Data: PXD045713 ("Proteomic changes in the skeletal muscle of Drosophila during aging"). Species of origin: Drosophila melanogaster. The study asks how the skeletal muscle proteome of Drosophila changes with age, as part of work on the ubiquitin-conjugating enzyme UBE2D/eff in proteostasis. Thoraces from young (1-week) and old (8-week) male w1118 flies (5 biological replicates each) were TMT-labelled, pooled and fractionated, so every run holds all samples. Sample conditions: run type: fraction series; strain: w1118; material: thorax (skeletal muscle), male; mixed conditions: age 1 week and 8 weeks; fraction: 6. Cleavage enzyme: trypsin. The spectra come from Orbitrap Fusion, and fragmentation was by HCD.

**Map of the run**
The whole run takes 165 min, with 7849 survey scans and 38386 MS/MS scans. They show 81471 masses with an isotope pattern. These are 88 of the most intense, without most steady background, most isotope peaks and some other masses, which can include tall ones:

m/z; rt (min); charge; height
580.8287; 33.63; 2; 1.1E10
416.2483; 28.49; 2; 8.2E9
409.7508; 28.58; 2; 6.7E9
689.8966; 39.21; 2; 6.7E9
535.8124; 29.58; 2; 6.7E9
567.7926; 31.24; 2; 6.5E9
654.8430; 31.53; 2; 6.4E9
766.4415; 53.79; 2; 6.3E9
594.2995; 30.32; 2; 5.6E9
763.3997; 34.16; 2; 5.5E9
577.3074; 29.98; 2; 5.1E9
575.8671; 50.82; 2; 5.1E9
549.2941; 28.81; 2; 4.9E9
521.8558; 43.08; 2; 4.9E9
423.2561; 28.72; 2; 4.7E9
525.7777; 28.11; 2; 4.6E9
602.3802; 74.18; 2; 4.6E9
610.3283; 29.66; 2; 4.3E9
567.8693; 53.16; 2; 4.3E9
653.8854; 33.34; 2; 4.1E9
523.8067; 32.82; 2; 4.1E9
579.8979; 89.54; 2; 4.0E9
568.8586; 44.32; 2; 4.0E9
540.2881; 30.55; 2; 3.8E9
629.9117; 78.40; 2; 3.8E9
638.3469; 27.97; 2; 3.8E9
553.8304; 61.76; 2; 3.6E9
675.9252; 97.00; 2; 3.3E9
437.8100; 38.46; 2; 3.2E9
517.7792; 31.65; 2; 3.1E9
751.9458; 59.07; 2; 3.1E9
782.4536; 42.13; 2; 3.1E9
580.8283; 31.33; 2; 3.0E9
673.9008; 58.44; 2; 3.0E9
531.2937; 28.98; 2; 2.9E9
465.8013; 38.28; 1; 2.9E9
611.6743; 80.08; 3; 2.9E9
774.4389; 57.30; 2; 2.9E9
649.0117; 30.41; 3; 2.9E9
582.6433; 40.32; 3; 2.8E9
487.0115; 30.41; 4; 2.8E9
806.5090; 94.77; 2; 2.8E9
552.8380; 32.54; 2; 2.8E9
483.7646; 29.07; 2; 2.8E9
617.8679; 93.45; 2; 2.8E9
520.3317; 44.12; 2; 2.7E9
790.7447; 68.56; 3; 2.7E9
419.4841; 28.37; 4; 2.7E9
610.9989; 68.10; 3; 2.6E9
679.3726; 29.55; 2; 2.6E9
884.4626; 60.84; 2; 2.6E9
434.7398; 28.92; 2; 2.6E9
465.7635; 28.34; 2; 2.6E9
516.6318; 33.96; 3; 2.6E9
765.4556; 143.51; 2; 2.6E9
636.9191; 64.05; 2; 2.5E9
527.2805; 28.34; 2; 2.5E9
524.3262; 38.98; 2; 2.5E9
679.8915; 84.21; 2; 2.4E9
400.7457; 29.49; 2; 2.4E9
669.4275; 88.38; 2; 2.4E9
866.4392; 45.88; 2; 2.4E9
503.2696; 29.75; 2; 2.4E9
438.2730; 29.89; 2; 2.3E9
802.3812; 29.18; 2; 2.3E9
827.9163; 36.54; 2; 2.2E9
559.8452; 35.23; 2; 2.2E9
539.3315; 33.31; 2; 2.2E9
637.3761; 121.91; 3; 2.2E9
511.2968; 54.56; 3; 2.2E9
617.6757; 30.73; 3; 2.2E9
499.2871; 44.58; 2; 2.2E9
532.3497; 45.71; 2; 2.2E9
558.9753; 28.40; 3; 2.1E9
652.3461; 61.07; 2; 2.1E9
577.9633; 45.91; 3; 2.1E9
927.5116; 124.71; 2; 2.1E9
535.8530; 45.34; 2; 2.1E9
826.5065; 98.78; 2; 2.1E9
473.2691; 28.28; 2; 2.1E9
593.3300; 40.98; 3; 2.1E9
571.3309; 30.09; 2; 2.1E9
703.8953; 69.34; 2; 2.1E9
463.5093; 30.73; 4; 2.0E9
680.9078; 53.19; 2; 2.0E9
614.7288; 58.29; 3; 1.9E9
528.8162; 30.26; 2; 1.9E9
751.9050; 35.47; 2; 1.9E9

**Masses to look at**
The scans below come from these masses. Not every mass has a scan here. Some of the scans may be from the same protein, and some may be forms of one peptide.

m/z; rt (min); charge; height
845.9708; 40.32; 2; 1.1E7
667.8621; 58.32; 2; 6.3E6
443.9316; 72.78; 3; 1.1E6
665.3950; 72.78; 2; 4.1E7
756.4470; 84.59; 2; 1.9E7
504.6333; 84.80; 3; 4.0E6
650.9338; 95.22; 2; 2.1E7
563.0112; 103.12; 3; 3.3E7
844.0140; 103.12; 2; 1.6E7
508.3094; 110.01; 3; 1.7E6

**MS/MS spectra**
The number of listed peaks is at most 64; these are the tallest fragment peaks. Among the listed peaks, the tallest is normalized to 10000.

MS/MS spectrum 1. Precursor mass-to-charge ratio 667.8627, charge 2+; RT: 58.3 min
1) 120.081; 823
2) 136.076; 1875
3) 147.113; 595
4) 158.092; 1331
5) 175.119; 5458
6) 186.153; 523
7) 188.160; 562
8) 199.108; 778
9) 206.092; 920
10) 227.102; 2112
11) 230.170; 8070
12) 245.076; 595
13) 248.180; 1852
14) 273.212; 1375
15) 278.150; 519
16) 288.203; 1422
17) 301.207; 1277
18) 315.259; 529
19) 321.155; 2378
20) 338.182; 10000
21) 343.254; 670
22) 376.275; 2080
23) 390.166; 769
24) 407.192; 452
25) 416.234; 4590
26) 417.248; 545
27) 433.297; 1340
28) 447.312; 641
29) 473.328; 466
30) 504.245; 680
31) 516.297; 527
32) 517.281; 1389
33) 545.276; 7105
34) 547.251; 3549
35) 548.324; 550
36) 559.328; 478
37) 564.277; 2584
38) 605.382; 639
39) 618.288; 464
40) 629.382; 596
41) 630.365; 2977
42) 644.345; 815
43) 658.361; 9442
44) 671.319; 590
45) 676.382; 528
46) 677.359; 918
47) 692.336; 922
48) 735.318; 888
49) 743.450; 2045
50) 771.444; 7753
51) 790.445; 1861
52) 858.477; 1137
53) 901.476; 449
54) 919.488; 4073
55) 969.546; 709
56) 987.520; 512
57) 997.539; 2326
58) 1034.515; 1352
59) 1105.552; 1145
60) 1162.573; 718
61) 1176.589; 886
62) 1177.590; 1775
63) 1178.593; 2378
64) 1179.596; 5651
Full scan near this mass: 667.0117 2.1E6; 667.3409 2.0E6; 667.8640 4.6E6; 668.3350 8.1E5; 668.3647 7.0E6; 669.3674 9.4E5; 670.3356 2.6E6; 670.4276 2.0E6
Match: [TMT6plex]-ADELLPEYR
Estimated probability: 0.99
Source protein: Small ribosomal subunit protein uS15m (bonsai, Q8WTC1)
Peaks accounted for:
136.076	Imm-Y
158.092	y1-NH3
175.119	y1
199.108	internal-PE-CO
227.102	internal-PE
230.170	whole tag
245.076	internal-DE
273.212	a1
301.207	b1
321.155	y2-NH3
338.182	y2
390.166	internal-PEY
416.234	b2
517.281	a3
545.276	b3
547.251	y4-NH3
564.277	y4
630.365	a4
658.361	b4
677.359	y5
743.450	a5
771.444	b5
790.445	y6
901.476	y7-H2O
919.488	y7
969.546	a7
997.539	b7
1034.515	y8

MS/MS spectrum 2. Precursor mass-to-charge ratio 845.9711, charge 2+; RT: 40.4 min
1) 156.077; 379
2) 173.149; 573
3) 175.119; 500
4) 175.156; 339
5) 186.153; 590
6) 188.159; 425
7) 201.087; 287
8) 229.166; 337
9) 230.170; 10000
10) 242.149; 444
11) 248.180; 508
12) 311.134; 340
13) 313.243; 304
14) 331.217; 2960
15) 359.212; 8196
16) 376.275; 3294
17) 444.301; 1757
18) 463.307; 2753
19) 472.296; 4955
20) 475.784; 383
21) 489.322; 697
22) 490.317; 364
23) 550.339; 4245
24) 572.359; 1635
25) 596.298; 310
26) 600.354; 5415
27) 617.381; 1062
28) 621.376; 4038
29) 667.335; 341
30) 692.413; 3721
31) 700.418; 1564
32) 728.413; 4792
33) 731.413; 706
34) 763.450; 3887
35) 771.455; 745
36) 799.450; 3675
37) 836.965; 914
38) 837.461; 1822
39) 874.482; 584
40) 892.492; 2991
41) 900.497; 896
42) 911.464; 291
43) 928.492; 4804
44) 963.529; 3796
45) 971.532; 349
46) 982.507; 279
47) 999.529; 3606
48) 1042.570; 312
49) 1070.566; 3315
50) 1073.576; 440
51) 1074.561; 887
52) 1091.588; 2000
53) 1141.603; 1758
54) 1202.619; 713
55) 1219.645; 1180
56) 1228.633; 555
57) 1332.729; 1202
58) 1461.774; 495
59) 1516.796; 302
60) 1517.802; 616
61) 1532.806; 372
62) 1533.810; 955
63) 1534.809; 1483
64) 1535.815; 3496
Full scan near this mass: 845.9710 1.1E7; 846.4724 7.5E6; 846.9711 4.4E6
Match: [TMT6plex]-ELQQAEAAASSK[TMT6plex]
Estimated probability: 0.99
Source protein: Small ribosomal subunit protein uS15m (bonsai, Q8WTC1)
Peaks accounted for:
201.087	internal-AE
230.170	whole tag
242.149	internal-LQ
331.217	a1
359.212	b1
376.275	y1
444.301	a2
463.307	y2
472.296	b2
550.339	y3
572.359	a3
600.354	b3
621.376	y4
692.413	y5
700.418	a4
728.413	b4
763.450	y6
771.455	a5
799.450	b5
836.965	p-H2O^2
837.461	p-NH3^2
874.482	y7-H2O
892.492	y7
900.497	a6
911.464	b6-NH3
928.492	b6
963.529	y8
971.532	a7
982.507	b7-NH3
999.529	b7
1042.570	a8
1070.566	b8
1073.576	y9-H2O
1074.561	y9-NH3
1091.588	y9
1141.603	b9
1202.619	y10-NH3
1219.645	y10
1228.633	b10
1332.729	y11

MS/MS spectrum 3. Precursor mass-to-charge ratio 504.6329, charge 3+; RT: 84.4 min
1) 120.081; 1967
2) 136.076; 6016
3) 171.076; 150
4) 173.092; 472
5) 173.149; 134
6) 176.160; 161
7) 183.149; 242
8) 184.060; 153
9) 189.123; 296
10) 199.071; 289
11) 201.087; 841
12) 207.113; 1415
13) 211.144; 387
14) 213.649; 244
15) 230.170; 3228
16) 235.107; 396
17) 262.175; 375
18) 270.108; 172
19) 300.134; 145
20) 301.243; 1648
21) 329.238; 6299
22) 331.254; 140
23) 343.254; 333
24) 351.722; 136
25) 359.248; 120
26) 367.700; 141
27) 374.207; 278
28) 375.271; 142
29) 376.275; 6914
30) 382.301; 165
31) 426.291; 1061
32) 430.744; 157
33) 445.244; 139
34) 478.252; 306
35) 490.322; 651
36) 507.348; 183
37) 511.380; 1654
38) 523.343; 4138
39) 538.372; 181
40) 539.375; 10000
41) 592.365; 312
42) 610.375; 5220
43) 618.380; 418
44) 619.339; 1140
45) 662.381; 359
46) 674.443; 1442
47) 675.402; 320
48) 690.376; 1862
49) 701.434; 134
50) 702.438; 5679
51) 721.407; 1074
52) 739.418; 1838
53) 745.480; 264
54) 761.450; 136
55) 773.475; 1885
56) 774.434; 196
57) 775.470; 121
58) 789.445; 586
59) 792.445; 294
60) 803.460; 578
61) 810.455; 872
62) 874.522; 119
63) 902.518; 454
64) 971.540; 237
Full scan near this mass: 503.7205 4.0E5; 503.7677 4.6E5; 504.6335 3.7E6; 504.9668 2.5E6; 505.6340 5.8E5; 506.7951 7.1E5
Match: [TMT6plex]-VPLYAESFK[TMT6plex]
Estimated probability: 0.99
Source protein: Beta-ureidopropionase (pyd3, Q6NP10)
Peaks accounted for:
120.081	Imm-F
136.076	Imm-Y
173.092	internal-AE-CO
183.149	internal-PL-CO
201.087	internal-AE
207.113	internal-YA-CO
211.144	internal-PL
230.170	whole tag
235.107	internal-YA
262.175	y2^2
301.243	a1
329.238	b1
359.248	y1-NH3
374.207	internal-PLY
376.275	y1
426.291	b2
445.244	internal-PLYA
478.252	y6-H2O^2
511.380	a3
523.343	y2
539.375	b3
592.365	y3-H2O
610.375	y3
674.443	a4
702.438	b4
721.407	y4-H2O
739.418	y4
745.480	a5
773.475	b5
792.445	y5-H2O
810.455	y5
874.522	a6
902.518	b6
971.540	b7-H2O

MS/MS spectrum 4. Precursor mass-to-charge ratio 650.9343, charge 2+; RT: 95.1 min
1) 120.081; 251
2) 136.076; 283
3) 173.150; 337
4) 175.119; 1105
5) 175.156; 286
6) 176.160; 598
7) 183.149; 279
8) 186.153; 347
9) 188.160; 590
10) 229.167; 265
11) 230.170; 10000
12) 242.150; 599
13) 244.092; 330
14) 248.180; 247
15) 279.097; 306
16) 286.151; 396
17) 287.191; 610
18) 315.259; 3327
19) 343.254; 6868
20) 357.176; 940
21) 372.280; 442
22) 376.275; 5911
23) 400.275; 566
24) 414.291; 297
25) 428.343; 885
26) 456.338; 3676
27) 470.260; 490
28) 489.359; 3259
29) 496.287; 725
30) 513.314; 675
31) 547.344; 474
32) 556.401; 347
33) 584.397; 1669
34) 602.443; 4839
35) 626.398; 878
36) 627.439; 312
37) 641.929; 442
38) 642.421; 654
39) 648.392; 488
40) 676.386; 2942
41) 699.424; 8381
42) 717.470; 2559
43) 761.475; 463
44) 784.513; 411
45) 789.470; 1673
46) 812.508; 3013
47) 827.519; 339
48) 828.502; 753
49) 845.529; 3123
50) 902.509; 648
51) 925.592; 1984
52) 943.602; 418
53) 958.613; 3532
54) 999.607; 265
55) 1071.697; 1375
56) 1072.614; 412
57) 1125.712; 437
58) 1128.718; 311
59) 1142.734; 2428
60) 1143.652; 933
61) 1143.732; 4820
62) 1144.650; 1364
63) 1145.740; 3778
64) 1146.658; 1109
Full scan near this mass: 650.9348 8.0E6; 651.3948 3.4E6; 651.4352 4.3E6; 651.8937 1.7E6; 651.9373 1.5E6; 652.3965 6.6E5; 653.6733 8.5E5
Match: [TMT6plex]-LIQDIIK[TMT6plex]
Estimated probability: 0.99
Source protein: Secretory 24CD, isoform C (Sec24CD, M9PC99)
Peaks accounted for:
230.170	whole tag
242.150	internal-IQ
244.092	internal-QD
315.259	a1
343.254	b1
357.176	internal-IQD
376.275	y1
428.343	a2
456.338	b2
470.260	internal-IQDI
489.359	y2
556.401	a3
584.397	b3
602.443	y3
641.929	p-H2O^2
642.421	p-NH3^2
699.424	b4
717.470	y4
784.513	a5
812.508	b5
827.519	y5-H2O
828.502	y5-NH3
845.529	y5
925.592	b6
958.613	y6
Probable second peptide in the scan: [TMT6plex]-GIFEIPLQR, charge 2, m/z 651.39; its peaks: y1 175.119, b2 400.275, y4 513.314, b3 547.344, y5 626.398, b4 676.386, b5 789.470, y7 902.509, b7 999.607

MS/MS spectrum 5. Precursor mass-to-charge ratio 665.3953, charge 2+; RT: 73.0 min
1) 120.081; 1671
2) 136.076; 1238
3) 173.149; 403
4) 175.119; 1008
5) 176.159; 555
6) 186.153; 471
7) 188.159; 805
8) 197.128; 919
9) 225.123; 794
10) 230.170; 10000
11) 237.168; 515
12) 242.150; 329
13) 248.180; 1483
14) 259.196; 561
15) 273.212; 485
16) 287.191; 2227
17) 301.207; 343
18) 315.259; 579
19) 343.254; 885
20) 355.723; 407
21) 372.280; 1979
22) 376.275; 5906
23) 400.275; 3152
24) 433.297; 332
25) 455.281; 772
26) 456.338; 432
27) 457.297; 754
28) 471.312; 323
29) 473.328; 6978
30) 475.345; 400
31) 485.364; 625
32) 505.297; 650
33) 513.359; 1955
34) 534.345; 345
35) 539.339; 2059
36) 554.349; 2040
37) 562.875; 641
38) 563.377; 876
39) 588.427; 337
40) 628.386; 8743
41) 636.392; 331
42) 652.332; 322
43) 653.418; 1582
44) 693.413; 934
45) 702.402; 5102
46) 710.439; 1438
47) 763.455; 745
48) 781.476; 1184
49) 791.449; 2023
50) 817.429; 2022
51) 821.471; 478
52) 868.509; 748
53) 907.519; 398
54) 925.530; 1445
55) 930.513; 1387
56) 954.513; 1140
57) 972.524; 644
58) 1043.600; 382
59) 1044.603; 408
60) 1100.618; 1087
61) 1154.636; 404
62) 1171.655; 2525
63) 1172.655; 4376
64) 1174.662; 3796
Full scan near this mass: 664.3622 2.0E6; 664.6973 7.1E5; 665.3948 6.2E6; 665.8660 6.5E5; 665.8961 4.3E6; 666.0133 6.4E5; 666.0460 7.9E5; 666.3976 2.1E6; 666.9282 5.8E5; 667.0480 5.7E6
Match: [TMT6plex]-GLLDYYK[TMT6plex]
Estimated probability: 0.99
Source protein: RE10908p (Dmel\CG8613, Q5BIA9)
Peaks accounted for:
136.076	Imm-Y
230.170	whole tag
259.196	a1
287.191	b1
372.280	a2
376.275	y1
400.275	b2
485.364	a3
513.359	b3
539.339	y2
628.386	b4
702.402	y3
763.455	a5
791.449	b5
817.429	y4
930.513	y5
954.513	b6
1043.600	y6
1044.603	y6 M+1

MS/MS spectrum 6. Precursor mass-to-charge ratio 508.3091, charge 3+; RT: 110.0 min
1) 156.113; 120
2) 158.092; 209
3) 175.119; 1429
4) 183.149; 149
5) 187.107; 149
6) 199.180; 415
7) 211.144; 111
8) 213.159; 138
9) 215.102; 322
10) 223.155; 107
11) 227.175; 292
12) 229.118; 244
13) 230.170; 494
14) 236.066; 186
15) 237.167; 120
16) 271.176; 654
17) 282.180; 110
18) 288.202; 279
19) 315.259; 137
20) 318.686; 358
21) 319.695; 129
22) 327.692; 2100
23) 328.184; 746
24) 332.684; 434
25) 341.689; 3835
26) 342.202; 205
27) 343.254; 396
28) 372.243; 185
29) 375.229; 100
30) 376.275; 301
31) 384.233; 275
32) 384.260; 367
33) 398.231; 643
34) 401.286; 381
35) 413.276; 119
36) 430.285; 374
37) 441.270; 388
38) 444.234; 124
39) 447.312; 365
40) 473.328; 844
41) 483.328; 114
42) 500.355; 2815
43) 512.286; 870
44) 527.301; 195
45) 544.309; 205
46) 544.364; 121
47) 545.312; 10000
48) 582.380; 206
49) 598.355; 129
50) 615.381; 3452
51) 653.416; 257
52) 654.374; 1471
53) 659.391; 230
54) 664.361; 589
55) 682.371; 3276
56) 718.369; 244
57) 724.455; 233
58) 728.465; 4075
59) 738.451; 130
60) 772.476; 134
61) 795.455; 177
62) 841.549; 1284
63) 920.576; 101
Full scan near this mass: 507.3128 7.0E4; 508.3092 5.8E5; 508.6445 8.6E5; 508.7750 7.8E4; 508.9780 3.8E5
Match: [TMT6plex]-LSDHLIDVLLR
Estimated probability: 0.99
Source protein: RE34768p (Alg-2, Q8SYT2)
Peaks accounted for:
158.092	y1-NH3
175.119	y1
187.107	internal-DV-CO
199.180	internal-LI-CO
213.159	internal-VL
215.102	internal-DV
227.175	internal-LI
229.118	internal-ID
230.170	whole tag
271.176	y2-NH3
288.202	y2
315.259	a1
328.184	internal-IDV
332.684	b4-H2O^2
341.689	b4^2
342.202	internal-LID
343.254	b1
384.260	y3-NH3
398.231	b5^2
401.286	y3
430.285	b2
441.270	internal-LIDV
483.328	y4-NH3
500.355	y4
512.286	b7^2
527.301	b3-H2O
545.312	b3
598.355	y5-NH3
615.381	y5
654.374	a4
664.361	b4-H2O
682.371	b4
728.465	y6
795.455	b5
841.549	y7

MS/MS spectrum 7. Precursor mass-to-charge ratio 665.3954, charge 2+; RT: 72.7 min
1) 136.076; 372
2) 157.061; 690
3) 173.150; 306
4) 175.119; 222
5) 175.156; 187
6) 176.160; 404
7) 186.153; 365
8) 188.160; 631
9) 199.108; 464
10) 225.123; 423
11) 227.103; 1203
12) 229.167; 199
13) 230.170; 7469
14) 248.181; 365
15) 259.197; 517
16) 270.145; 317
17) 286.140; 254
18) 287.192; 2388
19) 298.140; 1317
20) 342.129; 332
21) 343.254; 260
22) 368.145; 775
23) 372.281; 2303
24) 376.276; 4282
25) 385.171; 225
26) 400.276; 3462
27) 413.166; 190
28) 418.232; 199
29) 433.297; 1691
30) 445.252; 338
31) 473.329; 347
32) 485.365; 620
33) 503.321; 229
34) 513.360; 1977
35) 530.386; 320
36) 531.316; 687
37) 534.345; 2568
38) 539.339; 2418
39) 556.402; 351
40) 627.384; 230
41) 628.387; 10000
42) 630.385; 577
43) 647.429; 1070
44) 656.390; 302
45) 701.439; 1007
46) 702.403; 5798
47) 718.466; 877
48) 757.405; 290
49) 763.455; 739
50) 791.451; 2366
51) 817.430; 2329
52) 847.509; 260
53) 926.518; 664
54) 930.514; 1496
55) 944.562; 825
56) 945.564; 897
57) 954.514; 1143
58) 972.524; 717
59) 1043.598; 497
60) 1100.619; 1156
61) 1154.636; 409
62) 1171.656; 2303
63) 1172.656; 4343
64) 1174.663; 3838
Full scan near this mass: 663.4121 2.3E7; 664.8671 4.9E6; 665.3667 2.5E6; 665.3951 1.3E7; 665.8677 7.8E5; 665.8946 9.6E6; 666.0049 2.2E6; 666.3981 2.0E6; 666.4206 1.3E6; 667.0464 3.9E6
The same precursor as scan 5 and at about the same time. Recurring here: that scan's b5, b6, y1, y2, y3, y4, y5 and y6.
Match: [TMT6plex]-GLLDYYK[TMT6plex]
Estimated probability: 0.99
Source protein: RE10908p (Dmel\CG8613, Q5BIA9)
Peaks accounted for:
136.076	Imm-Y
230.170	whole tag
259.197	a1
287.192	b1
372.281	a2
376.276	y1
400.276	b2
485.365	a3
513.360	b3
539.339	y2
628.387	b4
656.390	p-H2O^2
702.403	y3
763.455	a5
791.451	b5
817.430	y4
926.518	a6
930.514	y5
954.514	b6
1043.598	y6

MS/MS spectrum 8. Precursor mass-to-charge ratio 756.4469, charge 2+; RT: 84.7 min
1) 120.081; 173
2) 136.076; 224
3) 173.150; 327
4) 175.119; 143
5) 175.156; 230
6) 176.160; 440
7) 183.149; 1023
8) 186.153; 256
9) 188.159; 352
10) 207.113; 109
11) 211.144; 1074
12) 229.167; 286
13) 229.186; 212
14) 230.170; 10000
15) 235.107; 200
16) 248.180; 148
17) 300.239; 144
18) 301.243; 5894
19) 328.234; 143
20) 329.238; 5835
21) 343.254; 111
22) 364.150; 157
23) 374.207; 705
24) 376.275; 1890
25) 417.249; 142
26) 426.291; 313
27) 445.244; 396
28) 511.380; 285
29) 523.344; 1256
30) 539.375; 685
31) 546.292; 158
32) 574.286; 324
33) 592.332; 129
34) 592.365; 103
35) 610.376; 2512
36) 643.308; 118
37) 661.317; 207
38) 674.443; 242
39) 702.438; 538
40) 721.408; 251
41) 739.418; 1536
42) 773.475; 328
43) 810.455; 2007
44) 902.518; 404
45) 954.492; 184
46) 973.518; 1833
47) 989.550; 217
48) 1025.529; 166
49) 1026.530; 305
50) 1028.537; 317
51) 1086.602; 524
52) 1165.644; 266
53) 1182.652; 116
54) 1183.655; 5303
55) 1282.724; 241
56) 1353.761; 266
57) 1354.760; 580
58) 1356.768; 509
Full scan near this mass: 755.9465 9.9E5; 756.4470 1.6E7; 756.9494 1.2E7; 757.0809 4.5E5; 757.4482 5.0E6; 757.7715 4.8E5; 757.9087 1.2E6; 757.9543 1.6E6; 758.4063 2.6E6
Same neutral mass as scan 3, in a different charge state and at about the same time. The peaks in common include scan 3's b4, b5, b6, y1, y2, y3, y4 and y5.
Match: [TMT6plex]-VPLYAESFK[TMT6plex]
Estimated probability: 0.99
Source protein: Beta-ureidopropionase (pyd3, Q6NP10)
Peaks accounted for:
120.081	Imm-F
136.076	Imm-Y
183.149	internal-PL-CO
207.113	internal-YA-CO
211.144	internal-PL
230.170	whole tag
235.107	internal-YA
301.243	a1
329.238	b1
364.150	internal-YAE
374.207	internal-PLY
376.275	y1
426.291	b2
445.244	internal-PLYA
511.380	a3
523.344	y2
539.375	b3
574.286	internal-PLYAE
592.332	y8^2
592.365	y3-H2O
610.376	y3
661.317	internal-PLYAES
674.443	a4
702.438	b4
721.408	y4-H2O
739.418	y4
773.475	b5
810.455	y5
902.518	b6
973.518	y6
989.550	b7
1086.602	y7
1165.644	y8-H2O
1183.655	y8

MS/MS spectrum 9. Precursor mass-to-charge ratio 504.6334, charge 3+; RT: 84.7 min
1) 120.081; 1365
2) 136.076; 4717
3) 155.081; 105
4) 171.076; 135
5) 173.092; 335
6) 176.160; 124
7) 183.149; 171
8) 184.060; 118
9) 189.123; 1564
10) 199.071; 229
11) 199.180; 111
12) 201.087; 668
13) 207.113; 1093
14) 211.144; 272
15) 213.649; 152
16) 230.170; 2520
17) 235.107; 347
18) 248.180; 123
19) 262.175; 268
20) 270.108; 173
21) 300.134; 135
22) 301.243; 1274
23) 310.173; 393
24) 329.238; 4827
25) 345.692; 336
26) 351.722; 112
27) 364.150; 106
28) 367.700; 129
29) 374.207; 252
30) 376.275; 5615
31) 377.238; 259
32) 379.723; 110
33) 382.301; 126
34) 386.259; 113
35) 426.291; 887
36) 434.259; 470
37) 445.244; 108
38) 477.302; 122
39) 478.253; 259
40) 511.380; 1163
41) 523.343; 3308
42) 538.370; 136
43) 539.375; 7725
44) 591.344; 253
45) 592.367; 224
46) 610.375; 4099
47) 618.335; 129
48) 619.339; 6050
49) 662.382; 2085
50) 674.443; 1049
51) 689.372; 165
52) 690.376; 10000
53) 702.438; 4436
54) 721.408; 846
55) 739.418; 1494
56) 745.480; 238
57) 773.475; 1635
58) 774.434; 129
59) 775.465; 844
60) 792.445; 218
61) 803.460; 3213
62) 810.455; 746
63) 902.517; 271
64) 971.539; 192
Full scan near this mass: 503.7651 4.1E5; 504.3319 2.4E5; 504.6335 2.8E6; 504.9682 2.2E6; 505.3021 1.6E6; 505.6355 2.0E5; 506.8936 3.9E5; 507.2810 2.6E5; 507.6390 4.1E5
The same neutral mass as scan 8, at another charge and at about the same time. The peaks in common include that scan's b4, b5, b6, y1, y2, y3, y4 and y5.
Match: [TMT6plex]-VPLYAESFK[TMT6plex]
Estimated probability: 0.99
Source protein: Beta-ureidopropionase (pyd3, Q6NP10)
Peaks accounted for:
120.081	Imm-F
136.076	Imm-Y
173.092	internal-AE-CO
183.149	internal-PL-CO
201.087	internal-AE
207.113	internal-YA-CO
211.144	internal-PL
230.170	whole tag
235.107	internal-YA
262.175	y2^2
301.243	a1
329.238	b1
364.150	internal-YAE
374.207	internal-PLY
376.275	y1
426.291	b2
445.244	internal-PLYA
478.253	y6-H2O^2
511.380	a3
523.343	y2
539.375	b3
592.367	y3-H2O
610.375	y3
674.443	a4
702.438	b4
721.408	y4-H2O
739.418	y4
745.480	a5
773.475	b5
792.445	y5-H2O
810.455	y5
902.517	b6
971.539	b7-H2O

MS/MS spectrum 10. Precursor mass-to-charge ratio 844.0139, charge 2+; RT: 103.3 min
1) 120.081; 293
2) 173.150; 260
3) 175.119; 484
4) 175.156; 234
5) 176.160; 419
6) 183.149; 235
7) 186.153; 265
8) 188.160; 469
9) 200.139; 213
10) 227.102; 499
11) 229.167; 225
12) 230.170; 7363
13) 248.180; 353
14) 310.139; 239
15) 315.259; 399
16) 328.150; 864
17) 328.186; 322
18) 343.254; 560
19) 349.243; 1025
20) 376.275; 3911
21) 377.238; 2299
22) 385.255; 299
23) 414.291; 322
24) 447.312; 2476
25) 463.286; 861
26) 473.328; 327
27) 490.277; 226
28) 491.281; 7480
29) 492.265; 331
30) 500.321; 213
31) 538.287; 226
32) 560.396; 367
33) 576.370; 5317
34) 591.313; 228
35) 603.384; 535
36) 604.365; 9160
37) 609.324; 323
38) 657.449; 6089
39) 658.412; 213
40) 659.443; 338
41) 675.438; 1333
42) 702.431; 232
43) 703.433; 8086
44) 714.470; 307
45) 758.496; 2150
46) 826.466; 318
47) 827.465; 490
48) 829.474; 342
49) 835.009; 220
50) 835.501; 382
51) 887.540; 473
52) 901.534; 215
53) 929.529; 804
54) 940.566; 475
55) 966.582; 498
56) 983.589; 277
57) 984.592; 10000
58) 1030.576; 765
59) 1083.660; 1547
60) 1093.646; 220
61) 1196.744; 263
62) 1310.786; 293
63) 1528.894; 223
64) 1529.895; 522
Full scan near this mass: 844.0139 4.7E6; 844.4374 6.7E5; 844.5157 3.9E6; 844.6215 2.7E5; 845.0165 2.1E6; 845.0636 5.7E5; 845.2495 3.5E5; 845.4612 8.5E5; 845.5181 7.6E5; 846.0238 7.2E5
Match: [TMT6plex]-FNIVPETPLAK[TMT6plex]
Estimated probability: 0.99
Source protein: Secretory 24CD, isoform C (Sec24CD, M9PC99)
Peaks accounted for:
120.081	Imm-F
227.102	internal-PE
230.170	whole tag
310.139	internal-PET-H2O
328.150	internal-PET
349.243	a1
376.275	y1
377.238	b1
447.312	y2
463.286	a2
491.281	b2
538.287	internal-PETPL
560.396	y3
576.370	a3
604.365	b3
609.324	internal-PETPLA
657.449	y4
675.438	a4
703.433	b4
758.496	y5
835.009	p-H2O^2
835.501	p-NH3^2
887.540	y6
901.534	a6
929.529	b6
966.582	y7-H2O
984.592	y7
1030.576	b7
1083.660	y8
1196.744	y9
1310.786	y10

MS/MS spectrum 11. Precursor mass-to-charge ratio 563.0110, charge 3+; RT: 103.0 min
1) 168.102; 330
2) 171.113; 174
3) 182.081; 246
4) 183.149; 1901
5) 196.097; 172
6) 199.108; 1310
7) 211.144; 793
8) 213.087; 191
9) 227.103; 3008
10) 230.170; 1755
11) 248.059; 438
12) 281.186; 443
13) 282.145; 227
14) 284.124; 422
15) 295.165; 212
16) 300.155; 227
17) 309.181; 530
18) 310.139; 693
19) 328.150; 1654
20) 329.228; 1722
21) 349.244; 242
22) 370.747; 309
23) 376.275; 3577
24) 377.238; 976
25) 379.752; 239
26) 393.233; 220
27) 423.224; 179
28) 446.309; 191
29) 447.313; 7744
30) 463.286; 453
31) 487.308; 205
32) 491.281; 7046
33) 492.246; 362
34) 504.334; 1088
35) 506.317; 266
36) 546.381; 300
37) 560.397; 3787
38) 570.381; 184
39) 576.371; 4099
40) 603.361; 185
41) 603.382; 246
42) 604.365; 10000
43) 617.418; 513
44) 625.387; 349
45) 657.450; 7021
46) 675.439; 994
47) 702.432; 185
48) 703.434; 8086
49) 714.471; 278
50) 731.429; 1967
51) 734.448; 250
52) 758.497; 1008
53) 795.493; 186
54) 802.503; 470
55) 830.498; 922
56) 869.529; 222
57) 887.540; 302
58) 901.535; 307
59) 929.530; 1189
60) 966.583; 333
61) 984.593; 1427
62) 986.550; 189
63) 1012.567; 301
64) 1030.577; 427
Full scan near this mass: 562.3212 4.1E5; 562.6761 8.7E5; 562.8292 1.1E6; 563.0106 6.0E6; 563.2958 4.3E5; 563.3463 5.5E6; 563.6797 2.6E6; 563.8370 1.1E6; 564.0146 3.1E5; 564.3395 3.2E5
The same neutral mass as scan 10, in a different charge state and at about the same time. Recurring here: that scan's b7, y1, y2, y3, y4, y5, y6 and y7.
Match: [TMT6plex]-FNIVPETPLAK[TMT6plex]
Estimated probability: 0.99
Source protein: Secretory 24CD, isoform C (Sec24CD, M9PC99)
Peaks accounted for:
171.113	internal-TP-CO
183.149	internal-PL-CO
199.108	internal-TP
211.144	internal-PL
227.103	internal-PE
230.170	whole tag
310.139	internal-PET-H2O
328.150	internal-PET
329.228	y4^2
349.244	a1
370.747	y5-H2O^2
376.275	y1
377.238	b1
379.752	y5^2
447.313	y2
463.286	a2
491.281	b2
560.397	y3
576.371	a3
604.365	b3
657.450	y4
675.439	a4
703.434	b4
758.497	y5
869.529	y6-H2O
887.540	y6
901.535	a6
929.530	b6
966.583	y7-H2O
984.593	y7
1012.567	b7-H2O
1030.577	b7

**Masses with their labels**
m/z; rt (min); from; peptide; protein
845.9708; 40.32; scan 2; [TMT6plex]-ELQQAEAAASSK[TMT6plex]; bonsai
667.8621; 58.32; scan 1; [TMT6plex]-ADELLPEYR; bonsai
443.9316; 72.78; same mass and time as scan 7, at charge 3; [TMT6plex]-GLLDYYK[TMT6plex]; RE10908p (Q5BIA9)
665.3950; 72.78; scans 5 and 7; [TMT6plex]-GLLDYYK[TMT6plex]; RE10908p (Q5BIA9)
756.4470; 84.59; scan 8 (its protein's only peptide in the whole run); [TMT6plex]-VPLYAESFK[TMT6plex]; pyd3 (rests on one peptide)
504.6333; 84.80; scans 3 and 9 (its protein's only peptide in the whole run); [TMT6plex]-VPLYAESFK[TMT6plex]; pyd3 (rests on one peptide)
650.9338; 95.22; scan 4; [TMT6plex]-LIQDIIK[TMT6plex]; Sec24CD
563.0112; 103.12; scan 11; [TMT6plex]-FNIVPETPLAK[TMT6plex]; Sec24CD
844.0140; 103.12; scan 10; [TMT6plex]-FNIVPETPLAK[TMT6plex]; Sec24CD
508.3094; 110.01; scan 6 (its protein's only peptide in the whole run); [TMT6plex]-LSDHLIDVLLR; Alg-2 (rests on one peptide)

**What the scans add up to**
- Scans 1 and 2: 2 peptides of Small ribosomal subunit protein uS15m (bonsai, Q8WTC1). These scans cover residues 54-62 and 261-272 of its 280 residues.
- Scans 4, 10 and 11: 2 peptides of Secretory 24CD, isoform C (Sec24CD, M9PC99). These scans cover residues 835-841 and 1119-1129 of its 1231 residues.